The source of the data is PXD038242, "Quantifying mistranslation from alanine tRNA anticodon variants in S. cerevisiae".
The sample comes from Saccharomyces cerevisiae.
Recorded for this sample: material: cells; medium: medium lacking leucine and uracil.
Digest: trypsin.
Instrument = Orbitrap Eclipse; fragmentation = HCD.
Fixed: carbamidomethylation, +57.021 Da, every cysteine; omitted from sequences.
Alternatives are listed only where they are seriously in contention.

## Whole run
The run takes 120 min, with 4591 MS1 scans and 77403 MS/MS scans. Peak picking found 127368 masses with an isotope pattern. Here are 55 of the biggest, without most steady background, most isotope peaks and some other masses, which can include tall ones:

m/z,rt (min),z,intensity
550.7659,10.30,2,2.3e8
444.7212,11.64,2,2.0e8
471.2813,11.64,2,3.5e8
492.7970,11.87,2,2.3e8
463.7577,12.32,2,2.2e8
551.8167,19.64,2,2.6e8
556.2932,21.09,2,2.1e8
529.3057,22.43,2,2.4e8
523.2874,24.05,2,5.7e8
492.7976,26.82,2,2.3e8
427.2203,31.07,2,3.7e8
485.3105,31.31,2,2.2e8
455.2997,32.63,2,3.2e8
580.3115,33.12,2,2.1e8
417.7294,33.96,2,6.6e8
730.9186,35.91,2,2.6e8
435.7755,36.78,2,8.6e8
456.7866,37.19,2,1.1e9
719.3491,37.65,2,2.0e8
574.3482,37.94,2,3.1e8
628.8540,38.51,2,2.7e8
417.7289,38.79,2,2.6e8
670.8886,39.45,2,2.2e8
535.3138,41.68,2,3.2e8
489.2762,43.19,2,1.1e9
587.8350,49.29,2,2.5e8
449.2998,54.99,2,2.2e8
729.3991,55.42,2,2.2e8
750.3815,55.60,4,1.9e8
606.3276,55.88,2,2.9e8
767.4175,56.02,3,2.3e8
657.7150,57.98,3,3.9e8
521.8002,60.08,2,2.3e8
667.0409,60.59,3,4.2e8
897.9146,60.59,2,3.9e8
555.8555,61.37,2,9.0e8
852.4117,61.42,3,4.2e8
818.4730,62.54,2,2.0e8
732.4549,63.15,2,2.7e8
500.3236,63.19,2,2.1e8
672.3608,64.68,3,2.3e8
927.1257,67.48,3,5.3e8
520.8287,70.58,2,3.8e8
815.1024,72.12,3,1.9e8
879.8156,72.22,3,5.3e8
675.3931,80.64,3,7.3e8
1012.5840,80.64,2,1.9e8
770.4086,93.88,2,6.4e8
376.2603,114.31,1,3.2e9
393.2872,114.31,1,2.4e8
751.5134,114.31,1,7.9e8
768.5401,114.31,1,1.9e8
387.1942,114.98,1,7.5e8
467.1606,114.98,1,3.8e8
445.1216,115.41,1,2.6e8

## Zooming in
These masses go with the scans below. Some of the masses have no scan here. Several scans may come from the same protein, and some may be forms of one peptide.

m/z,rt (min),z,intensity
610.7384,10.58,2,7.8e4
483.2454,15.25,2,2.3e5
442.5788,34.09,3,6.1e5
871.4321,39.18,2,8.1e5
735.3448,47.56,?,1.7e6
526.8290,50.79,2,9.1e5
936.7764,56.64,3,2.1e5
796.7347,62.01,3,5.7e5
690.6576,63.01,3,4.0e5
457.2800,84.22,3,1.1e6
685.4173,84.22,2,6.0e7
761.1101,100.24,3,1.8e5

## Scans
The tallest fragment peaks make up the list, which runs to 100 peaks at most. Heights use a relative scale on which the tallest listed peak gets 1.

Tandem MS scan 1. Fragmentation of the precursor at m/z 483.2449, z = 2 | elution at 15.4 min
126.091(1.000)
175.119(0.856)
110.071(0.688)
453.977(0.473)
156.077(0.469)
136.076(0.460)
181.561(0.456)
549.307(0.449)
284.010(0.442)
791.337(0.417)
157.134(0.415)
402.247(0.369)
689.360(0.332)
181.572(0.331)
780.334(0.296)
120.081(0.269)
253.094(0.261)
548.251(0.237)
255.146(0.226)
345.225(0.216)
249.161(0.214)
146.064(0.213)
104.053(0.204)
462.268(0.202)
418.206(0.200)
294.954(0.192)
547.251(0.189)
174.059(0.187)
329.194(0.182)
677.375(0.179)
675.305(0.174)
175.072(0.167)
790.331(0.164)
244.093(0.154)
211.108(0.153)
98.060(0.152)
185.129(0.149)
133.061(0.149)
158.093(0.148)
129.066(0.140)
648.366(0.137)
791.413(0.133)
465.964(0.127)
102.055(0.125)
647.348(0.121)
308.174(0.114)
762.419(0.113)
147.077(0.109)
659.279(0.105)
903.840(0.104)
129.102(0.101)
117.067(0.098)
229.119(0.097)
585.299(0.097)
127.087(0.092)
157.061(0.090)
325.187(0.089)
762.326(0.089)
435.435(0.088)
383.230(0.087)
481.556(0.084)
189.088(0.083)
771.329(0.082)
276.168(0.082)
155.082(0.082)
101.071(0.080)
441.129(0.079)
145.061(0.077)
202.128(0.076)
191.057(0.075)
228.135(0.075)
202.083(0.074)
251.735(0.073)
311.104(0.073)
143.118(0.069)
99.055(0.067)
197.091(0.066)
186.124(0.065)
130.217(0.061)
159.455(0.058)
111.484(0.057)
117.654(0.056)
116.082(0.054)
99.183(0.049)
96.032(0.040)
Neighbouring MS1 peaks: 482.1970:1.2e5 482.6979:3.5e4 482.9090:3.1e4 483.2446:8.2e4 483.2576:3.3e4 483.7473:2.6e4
Peak labels: 175.119 = y1, 345.225 = y2, 402.247 = y3, 677.375 = y5, 791.413 = y6, 175.072 = b2, 158.093 = y1-NH3, 157.061 = b2-H2O, 147.077 = a2, 101.071 = imm Q, 120.081 = imm F, 126.091 = imm K(ac)-NH3, 143.118 = imm K(ac)
Possible identities:
* SSNQFGK(+42.01)R 99%
Protein: Transcriptional modulator WTM2 (WTM2, Q12206)

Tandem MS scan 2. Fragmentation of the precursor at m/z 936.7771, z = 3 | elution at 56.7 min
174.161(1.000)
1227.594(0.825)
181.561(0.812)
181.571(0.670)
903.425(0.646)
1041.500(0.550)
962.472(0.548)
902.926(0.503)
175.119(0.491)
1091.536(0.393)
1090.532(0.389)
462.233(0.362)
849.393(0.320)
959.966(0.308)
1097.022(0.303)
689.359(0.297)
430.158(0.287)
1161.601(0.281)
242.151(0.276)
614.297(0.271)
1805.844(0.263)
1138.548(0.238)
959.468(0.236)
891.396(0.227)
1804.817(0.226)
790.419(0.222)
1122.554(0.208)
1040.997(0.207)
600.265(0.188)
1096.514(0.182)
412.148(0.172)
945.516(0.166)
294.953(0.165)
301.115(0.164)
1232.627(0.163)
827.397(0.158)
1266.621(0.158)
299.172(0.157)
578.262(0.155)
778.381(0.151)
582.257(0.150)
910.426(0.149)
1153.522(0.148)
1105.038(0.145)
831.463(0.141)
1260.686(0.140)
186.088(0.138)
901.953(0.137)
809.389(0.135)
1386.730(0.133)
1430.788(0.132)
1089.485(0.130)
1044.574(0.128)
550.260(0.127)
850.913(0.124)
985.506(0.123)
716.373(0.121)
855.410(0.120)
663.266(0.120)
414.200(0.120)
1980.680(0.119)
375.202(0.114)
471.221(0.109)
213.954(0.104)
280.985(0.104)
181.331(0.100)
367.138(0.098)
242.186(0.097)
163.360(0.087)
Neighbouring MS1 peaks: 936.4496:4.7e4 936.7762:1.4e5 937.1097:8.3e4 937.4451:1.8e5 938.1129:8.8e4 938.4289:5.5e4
Peak labels: 175.119 = y1, 375.202 = y3, 462.233 = y4, 689.359 = y6, 849.393 = y7, 962.472 = y8, 1090.532 = y9, 1227.594 = y10, 614.297 = y10^2, 902.926 = y15^2, 959.468 = y16^2, 1040.997 = y17^2, 1105.038 = y18^2, 430.158 = b4, 600.265 = b5, 891.396 = b7, 1096.514 = y18-NH3^2, 412.148 = b4-H2O, 582.257 = b5-H2O, 301.115 = int(AND), 414.200 = int(DK(+42.01)Q), 471.221 = int(ANDK(+42.01)), 903.425 = y15^2 isotope, 959.966 = y16^2 isotope, 1091.536 = y9 isotope, 1097.022 = y18-NH3^2 isotope
Possible identities:
* (+42.01)-SANDK(+42.01)QYISYNNVHQLCQVSAER 99%
Protein: Hypoxanthine-guanine phosphoribosyltransferase (HPT1, Q04178)

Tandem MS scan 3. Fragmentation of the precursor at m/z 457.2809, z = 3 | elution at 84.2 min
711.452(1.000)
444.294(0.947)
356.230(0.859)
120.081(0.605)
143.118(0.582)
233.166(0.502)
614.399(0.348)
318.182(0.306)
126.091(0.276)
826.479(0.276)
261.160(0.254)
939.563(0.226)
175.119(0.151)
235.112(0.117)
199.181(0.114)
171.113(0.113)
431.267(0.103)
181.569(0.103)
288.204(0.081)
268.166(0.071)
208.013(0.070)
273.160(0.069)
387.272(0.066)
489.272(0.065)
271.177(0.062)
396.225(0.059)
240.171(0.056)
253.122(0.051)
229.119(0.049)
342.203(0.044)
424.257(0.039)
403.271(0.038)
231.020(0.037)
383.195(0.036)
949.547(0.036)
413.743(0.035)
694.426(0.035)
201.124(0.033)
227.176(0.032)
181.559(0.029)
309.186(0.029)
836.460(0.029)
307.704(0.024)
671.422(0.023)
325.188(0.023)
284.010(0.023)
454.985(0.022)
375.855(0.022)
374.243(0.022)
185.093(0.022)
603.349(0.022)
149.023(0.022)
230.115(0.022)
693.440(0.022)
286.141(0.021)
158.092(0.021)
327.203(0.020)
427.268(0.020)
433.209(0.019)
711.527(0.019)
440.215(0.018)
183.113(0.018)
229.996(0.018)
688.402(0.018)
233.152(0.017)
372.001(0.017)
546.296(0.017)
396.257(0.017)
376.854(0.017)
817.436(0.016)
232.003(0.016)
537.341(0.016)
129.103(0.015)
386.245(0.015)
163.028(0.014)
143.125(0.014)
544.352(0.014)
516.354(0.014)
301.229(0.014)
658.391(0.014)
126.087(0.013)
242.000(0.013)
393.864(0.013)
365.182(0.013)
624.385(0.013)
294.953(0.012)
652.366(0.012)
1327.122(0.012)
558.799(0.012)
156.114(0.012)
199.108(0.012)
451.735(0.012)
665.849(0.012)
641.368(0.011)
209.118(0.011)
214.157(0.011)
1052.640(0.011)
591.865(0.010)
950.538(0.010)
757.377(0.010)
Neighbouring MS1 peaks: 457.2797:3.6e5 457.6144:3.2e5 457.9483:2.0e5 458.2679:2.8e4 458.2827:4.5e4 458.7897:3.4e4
Peak labels: 175.119 = y1, 288.204 = y2, 387.272 = y3, 444.294 = y4, 614.399 = y5, 307.704 = y5^2, 711.452 = y6, 356.230 = y6^2, 826.479 = y7, 413.743 = y7^2, 939.563 = y8, 1052.640 = y9, 171.113 = b2, 318.182 = b3, 431.267 = b4, 544.352 = b5, 158.092 = y1-NH3, 271.177 = y2-NH3, 427.268 = y4-NH3, 694.426 = y6-NH3, 641.368 = b6-H2O, 143.118 = a2, 403.271 = a4, 516.354 = a5, 199.181 = int(II-CO), 201.124 = int(ID-CO), 227.176 = int(II), 229.119 = int(ID), 233.166 = int(LF-CO), 240.171 = int(PK(+42.01)-CO), 261.160 = int(LF), 268.166 = int(PK(+42.01)), 325.188 = int(PK(+42.01)G), 327.203 = int(K(+42.01)GV), 342.203 = int(IID), 374.243 = int(LFI), 383.195 = int(DPK(+42.01)), 424.257 = int(PK(+42.01)GV), 440.215 = int(DPK(+42.01)G), 489.272 = int(FIID), 537.341 = int(PK(+42.01)GVI), 120.081 = imm F, 126.091 = imm K(ac)-NH3
Possible identities:
* GLFIIDPK(+42.01)GVIR 99%
Protein: Peroxiredoxin TSA1 (TSA1, P34760)

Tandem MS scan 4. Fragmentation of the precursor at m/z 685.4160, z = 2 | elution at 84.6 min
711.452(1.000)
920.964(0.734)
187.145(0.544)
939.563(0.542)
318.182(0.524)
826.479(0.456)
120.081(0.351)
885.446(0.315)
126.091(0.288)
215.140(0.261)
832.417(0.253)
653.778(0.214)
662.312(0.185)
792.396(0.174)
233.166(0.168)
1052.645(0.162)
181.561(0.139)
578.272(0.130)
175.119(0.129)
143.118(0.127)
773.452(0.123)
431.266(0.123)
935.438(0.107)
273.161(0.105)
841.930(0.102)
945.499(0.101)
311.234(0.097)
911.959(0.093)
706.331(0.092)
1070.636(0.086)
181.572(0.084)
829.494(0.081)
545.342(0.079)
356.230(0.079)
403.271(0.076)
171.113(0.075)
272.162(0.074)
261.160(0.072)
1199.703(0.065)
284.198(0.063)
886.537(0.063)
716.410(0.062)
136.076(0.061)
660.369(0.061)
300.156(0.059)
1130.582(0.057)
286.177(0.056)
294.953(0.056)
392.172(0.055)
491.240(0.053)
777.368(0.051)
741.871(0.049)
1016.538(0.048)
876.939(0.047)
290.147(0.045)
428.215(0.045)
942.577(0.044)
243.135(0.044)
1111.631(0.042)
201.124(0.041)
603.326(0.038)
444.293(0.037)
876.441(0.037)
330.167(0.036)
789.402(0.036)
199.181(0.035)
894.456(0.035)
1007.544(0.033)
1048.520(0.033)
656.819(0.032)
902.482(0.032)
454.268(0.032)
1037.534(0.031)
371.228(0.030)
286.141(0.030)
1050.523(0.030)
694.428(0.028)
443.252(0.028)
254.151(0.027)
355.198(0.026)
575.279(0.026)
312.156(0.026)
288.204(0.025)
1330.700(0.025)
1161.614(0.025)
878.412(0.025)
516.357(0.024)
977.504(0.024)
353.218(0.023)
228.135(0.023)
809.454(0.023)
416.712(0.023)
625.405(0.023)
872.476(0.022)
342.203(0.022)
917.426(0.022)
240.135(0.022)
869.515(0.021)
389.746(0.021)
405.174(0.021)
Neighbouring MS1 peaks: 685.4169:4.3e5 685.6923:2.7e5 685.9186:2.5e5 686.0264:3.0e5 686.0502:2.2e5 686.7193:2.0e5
Same neutral mass as scan 3, in a different charge state and at about the same time. Shared peaks include that scan's y1, y2, y4, y6, y6^2, y7, y8 and y9.
Peak labels: 175.119 = y1, 288.204 = y2, 444.293 = y4, 711.452 = y6, 356.230 = y6^2, 826.479 = y7, 939.563 = y8, 1052.645 = y9, 171.113 = b2, 318.182 = b3, 431.266 = b4, 694.428 = y6-NH3, 809.454 = y7-NH3, 143.118 = a2, 403.271 = a4, 342.203 = int(IID), 120.081 = imm F, 126.091 = imm K(ac)-NH3
Possible identities:
* GLFIIDPK(+42.01)GVIR 99%
Protein: Peroxiredoxin TSA1 (TSA1, P34760)

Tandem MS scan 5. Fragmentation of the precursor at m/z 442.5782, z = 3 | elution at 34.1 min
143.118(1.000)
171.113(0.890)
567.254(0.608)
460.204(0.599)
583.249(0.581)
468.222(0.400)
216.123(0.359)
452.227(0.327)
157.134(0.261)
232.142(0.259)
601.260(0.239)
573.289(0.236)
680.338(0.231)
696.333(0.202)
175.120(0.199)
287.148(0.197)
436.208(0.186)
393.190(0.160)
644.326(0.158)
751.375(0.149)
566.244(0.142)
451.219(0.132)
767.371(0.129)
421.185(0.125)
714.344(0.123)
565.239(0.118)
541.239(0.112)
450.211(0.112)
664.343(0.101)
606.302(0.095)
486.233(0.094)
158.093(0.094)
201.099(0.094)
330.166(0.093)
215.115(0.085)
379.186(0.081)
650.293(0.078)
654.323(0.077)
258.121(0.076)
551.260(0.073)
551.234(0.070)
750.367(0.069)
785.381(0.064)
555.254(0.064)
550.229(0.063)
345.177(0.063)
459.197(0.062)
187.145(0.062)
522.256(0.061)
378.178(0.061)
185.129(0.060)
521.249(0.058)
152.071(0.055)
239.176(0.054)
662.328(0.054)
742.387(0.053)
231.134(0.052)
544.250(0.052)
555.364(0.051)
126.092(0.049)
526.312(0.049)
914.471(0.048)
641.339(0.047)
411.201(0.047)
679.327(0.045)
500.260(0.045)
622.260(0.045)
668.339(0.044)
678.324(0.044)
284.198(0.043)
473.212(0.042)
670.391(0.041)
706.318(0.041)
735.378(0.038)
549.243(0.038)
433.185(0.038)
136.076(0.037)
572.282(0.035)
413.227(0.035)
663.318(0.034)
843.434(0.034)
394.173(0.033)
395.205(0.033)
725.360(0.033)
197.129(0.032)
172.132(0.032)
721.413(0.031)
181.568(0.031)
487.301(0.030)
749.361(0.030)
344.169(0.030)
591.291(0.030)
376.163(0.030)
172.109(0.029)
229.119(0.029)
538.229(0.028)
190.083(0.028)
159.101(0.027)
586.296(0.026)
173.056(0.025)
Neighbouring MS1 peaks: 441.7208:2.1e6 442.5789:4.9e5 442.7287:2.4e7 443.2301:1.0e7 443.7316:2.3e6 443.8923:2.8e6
Peak labels: 175.120 = y1, 413.227 = y3, 526.312 = y4, 641.339 = y5, 742.387 = y6, 843.434 = y7, 914.471 = y8, 171.113 = b2, 158.093 = y1-NH3, 725.360 = y6-NH3, 143.118 = a2, 330.166 = int(TDL)
Possible identities:
* AVQLATTDLTHR 98%
Protein: Transcriptional modulator WTM2 (WTM2, Q12206)

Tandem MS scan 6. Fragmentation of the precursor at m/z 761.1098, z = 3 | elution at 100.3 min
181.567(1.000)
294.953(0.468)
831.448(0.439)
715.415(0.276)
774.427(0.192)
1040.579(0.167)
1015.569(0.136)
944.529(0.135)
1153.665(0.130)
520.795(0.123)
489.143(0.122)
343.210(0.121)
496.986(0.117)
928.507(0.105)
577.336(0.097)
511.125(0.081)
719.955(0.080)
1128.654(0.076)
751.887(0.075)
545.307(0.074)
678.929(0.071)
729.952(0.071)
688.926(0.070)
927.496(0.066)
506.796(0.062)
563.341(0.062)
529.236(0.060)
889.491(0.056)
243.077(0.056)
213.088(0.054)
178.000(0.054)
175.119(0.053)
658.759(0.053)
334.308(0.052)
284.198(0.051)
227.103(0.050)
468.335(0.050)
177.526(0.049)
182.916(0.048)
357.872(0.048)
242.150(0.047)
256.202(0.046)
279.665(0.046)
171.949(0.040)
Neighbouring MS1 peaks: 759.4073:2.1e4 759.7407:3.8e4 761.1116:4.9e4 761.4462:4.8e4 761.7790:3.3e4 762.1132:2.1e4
Peak labels: 175.119 = y1, 343.210 = y3, 774.427 = y8, 831.448 = y9, 944.529 = y10, 1015.569 = y11, 1128.654 = y12, 284.198 = b2, 545.307 = b4, 715.415 = b5, 927.496 = b7, 1040.579 = b8, 520.795 = b8^2, 1153.665 = b9, 577.336 = b9^2, 256.202 = a2, 213.088 = int(PD), 242.150 = int(AIG)
Possible identities:
* IK(+42.01)NFK(+42.01)PDLIIAIGGGGFIPAR 45%
* (+42.01)-IKNFK(+42.01)PDLIIAIGGGGFIPAR 5%
Localization is not certain.
Protein: Hypoxanthine-guanine phosphoribosyltransferase (HPT1, Q04178), if the peptide is right

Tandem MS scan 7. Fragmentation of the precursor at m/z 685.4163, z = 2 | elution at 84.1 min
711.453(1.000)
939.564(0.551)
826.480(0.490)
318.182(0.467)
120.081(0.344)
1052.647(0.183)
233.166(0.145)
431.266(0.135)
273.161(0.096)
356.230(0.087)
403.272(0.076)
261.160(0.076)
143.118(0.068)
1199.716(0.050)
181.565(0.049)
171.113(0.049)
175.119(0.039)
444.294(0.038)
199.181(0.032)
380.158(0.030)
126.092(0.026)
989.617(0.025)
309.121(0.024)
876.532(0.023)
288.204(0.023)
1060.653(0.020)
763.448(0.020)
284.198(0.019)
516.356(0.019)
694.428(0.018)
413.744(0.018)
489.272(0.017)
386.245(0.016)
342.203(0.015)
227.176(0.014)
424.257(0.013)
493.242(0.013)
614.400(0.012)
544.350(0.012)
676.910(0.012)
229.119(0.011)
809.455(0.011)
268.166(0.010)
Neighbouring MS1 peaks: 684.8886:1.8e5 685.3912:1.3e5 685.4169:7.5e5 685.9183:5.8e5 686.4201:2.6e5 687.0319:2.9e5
Same precursor as scan 4. Shared peaks include scan 4's y1, y2, y4, y6, y6^2, y7, y8 and y9.
Peak labels: 175.119 = y1, 288.204 = y2, 444.294 = y4, 614.400 = y5, 711.453 = y6, 356.230 = y6^2, 826.480 = y7, 413.744 = y7^2, 939.564 = y8, 1052.647 = y9, 1199.716 = y10, 171.113 = b2, 318.182 = b3, 431.266 = b4, 544.350 = b5, 694.428 = y6-NH3, 809.455 = y7-NH3, 143.118 = a2, 403.272 = a4, 516.356 = a5, 199.181 = int(II-CO), 227.176 = int(II), 229.119 = int(ID), 233.166 = int(LF-CO), 261.160 = int(LF), 268.166 = int(PK(+42.01)), 342.203 = int(IID), 424.257 = int(PK(+42.01)GV), 489.272 = int(FIID), 120.081 = imm F, 126.092 = imm K(ac)-NH3
Possible identities:
* GLFIIDPK(+42.01)GVIR 99%
Protein: Peroxiredoxin TSA1 (TSA1, P34760)

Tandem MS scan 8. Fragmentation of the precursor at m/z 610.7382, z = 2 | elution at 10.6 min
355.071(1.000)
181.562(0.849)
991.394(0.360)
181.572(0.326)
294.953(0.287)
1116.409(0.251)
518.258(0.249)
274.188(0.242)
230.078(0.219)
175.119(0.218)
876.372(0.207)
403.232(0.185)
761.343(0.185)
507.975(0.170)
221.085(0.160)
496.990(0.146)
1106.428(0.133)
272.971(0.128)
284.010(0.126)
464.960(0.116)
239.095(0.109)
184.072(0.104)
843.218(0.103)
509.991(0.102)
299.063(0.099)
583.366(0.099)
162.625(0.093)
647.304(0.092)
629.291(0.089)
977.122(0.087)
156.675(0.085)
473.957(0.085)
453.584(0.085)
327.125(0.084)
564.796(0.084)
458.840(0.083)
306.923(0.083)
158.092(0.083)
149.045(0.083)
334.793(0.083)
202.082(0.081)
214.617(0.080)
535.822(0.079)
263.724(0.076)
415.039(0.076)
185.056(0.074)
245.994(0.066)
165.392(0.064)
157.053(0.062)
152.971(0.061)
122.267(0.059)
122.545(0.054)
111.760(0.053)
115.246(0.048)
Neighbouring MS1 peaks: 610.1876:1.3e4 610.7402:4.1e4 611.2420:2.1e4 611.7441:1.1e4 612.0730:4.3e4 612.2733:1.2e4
Peak labels: 175.119 = y1, 274.188 = y2, 403.232 = y3, 518.258 = y4, 647.304 = y5, 761.343 = y6, 876.372 = y7, 991.394 = y8, 1106.428 = y9, 230.078 = b2, 158.092 = y1-NH3, 629.291 = y5-H2O, 202.082 = a2
Possible identities:
* NDDDNEDEVR 99%
Protein: Transcriptional modulator WTM2 (WTM2, Q12206)

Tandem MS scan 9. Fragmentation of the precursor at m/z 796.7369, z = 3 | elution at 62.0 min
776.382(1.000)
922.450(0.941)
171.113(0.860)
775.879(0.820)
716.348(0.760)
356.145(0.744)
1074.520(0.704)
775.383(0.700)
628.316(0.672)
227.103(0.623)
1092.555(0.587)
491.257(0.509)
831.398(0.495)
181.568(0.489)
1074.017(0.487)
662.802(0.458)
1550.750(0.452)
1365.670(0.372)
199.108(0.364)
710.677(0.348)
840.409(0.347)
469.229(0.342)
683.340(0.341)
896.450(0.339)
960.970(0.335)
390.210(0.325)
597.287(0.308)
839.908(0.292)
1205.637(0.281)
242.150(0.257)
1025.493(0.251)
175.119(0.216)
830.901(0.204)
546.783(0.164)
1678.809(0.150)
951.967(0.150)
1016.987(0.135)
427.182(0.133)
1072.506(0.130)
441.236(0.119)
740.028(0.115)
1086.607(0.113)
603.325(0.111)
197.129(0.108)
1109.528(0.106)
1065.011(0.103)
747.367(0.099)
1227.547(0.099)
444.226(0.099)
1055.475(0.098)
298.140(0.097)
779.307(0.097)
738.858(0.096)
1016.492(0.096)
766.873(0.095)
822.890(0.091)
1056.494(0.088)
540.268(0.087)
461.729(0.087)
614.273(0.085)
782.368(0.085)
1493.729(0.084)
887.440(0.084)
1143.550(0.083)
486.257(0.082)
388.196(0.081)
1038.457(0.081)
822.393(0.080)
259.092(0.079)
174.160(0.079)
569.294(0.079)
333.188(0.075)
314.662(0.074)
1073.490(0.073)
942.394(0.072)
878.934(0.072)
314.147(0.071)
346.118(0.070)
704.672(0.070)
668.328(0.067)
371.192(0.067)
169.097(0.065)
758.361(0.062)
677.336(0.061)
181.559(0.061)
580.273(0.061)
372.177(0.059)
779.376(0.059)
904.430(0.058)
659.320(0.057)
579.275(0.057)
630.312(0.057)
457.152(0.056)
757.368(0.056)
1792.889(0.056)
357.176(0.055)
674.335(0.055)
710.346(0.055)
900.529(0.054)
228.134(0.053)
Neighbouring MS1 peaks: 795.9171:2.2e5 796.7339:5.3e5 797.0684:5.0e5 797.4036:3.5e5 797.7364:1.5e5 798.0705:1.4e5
Peak labels: 175.119 = y1, 333.188 = y3, 390.210 = y4, 491.257 = y5, 628.316 = y6, 314.662 = y6^2, 775.383 = y7, 388.196 = y7^2, 922.450 = y8, 461.729 = y8^2, 1092.555 = y9, 546.783 = y9^2, 1205.637 = y10, 603.325 = y10^2, 1365.670 = y11, 683.340 = y11^2, 1493.729 = y12, 747.367 = y12^2, 1550.750 = y13, 775.879 = y13^2, 1678.809 = y14, 839.908 = y14^2, 896.450 = y15^2, 960.970 = y16^2, 1025.493 = y17^2, 1074.017 = y18^2, 716.348 = y18^3, 1109.528 = y19^2, 740.028 = y19^3, 171.113 = b2, 242.150 = b3, 597.287 = b6, 757.368 = y7-H2O, 758.361 = y7-NH3, 674.335 = y11-H2O^2, 738.858 = y12-NH3^2, 766.873 = y13-H2O^2, 830.901 = y14-H2O^2, 831.398 = y14-NH3^2, 887.440 = y15-H2O^2, 951.967 = y16-H2O^2, 1016.492 = y17-H2O^2, 1016.987 = y17-NH3^2, 1065.011 = y18-H2O^2, 579.275 = b6-H2O, 569.294 = a6, 169.097 = int(AP), 199.108 = int(PE-CO), 227.103 = int(PE), 259.092 = int(EE), 298.140 = int(APE), 314.147 = int(QGQ), 346.118 = int(GQC), 356.145 = int(PEE), 371.192 = int(ELQ), 372.177 = int(EEL), 427.182 = int(APEE), 444.226 = int(CLK(+42.01)), 469.229 = int(PEEL), 776.382 = y13^2 isotope, 840.409 = y14^2 isotope, 1074.520 = y18^2 isotope
Possible identities:
* VAAPEELQGQCLK(+42.01)FFHTGGTR 99%
Protein: Transcriptional modulator WTM2 (WTM2, Q12206)

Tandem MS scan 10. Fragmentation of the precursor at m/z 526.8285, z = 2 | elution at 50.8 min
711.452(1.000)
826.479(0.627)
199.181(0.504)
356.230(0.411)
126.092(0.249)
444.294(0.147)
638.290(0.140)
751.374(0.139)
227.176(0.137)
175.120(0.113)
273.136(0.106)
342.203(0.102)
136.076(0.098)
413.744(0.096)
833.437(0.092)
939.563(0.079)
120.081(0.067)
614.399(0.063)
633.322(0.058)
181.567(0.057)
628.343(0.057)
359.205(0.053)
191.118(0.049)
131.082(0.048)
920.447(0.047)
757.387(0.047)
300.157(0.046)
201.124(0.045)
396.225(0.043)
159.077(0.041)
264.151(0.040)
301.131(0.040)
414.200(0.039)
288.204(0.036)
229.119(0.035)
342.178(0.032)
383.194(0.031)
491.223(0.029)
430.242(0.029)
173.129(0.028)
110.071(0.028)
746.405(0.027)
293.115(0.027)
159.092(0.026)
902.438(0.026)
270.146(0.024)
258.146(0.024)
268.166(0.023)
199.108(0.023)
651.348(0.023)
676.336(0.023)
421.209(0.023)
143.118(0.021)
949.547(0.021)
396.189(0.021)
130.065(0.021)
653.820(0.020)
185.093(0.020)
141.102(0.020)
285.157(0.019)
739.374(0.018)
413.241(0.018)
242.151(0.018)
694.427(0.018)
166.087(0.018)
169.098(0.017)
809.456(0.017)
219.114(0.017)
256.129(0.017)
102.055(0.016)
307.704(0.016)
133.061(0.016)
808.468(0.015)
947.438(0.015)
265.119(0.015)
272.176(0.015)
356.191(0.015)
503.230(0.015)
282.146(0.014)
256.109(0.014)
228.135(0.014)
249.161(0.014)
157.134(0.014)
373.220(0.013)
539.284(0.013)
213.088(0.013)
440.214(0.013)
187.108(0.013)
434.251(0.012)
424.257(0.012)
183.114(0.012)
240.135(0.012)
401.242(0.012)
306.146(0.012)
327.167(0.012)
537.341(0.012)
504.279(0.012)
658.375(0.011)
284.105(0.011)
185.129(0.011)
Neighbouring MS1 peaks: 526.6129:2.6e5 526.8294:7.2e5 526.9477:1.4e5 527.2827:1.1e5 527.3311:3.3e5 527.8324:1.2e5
Compared with scan 4, this peptide measures about 317.18 Da lighter. The peaks in common include that scan's y1, y2, y4, y6, y6^2, y7 and y8.
Peak labels: 175.120 = y1, 288.204 = y2, 444.294 = y4, 614.399 = y5, 307.704 = y5^2, 711.452 = y6, 356.230 = y6^2, 826.479 = y7, 413.744 = y7^2, 939.563 = y8, 227.176 = b2, 342.203 = b3, 694.427 = y6-NH3, 808.468 = y7-H2O, 809.456 = y7-NH3, 199.181 = a2, 185.093 = int(DP-CO), 201.124 = int(ID-CO), 213.088 = int(DP), 228.135 = int(K(+42.01)G), 229.119 = int(ID), 268.166 = int(PK(+42.01)), 383.194 = int(DPK(+42.01)), 424.257 = int(PK(+42.01)GV), 440.214 = int(DPK(+42.01)G), 537.341 = int(PK(+42.01)GVI), 126.092 = imm K(ac)-NH3, 143.118 = imm K(ac)
Possible identities:
* IIDPK(+42.01)GVIR 99%
Protein: Peroxiredoxin TSA1 (TSA1, P34760)

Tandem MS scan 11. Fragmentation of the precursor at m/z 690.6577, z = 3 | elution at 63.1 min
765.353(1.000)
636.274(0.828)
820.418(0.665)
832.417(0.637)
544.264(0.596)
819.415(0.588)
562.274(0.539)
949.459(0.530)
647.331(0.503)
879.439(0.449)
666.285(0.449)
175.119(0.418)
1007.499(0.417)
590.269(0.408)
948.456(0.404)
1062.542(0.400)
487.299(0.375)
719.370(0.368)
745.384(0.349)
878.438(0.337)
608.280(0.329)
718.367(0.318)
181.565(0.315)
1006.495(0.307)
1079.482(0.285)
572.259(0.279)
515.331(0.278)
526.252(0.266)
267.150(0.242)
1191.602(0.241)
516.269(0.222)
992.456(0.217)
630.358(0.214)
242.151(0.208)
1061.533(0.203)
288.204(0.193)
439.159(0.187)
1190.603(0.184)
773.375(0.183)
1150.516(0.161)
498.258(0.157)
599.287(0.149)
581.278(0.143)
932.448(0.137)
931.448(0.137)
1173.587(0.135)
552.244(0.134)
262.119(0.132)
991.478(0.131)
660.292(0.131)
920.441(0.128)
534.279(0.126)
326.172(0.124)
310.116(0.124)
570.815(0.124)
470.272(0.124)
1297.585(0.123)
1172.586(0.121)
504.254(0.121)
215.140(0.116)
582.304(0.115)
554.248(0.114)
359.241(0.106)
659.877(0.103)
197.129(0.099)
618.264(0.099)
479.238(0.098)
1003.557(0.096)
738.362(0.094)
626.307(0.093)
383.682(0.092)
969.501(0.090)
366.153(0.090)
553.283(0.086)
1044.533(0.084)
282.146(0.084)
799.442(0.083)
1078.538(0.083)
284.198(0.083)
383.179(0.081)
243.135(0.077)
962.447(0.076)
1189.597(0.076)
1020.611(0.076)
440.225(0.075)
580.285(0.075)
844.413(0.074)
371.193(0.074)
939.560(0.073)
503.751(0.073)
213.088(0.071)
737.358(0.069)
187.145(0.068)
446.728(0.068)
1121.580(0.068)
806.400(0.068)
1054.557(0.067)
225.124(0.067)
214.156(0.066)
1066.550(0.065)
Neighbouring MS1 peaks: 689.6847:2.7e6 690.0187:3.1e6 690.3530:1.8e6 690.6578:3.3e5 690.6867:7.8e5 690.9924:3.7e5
Peak labels: 175.119 = y1, 288.204 = y2, 515.331 = y4, 630.358 = y5, 745.384 = y6, 832.417 = y7, 992.456 = y8, 1079.482 = y9, 1150.516 = y10, 1297.585 = y11, 660.292 = b5, 773.375 = b6, 920.441 = b7, 991.478 = b8, 267.150 = a2, 366.153 = int(NNH), 479.238 = int(NNHL)
Possible identities:
* FFNNHLFASCSDDNILR 99%
Protein: Transcriptional modulator WTM2 (WTM2, Q12206)

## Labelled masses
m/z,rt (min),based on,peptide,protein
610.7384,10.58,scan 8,NDDDNEDEVR,WTM2
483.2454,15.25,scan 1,SSNQFGK(+42.01)R,WTM2
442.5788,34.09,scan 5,AVQLATTDLTHR,WTM2
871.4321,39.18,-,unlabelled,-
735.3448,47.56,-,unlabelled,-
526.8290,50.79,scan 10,IIDPK(+42.01)GVIR,TSA1
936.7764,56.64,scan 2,(+42.01)-SANDK(+42.01)QYISYNNVHQLCQVSAER,HPT1
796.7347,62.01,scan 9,VAAPEELQGQCLK(+42.01)FFHTGGTR,WTM2
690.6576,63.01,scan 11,FFNNHLFASCSDDNILR,WTM2
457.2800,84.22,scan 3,GLFIIDPK(+42.01)GVIR,TSA1
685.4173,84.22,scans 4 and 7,GLFIIDPK(+42.01)GVIR,TSA1
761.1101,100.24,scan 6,IK(+42.01)NFK(+42.01)PDLIIAIGGGGFIPAR (only a guess),"HPT1, if the peptide is right"

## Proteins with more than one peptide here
- Scans 1, 5, 8, 9 and 11: 5 peptides of Transcriptional modulator WTM2 (WTM2, Q12206). These scans cover residues 254-270, 321-332, 388-418 and 420-427 of its 467 residues.
- Scans 3, 4, 7 and 10: 2 peptides of Peroxiredoxin TSA1 (TSA1, P34760). These scans cover residues 125-136 of its 196 residues.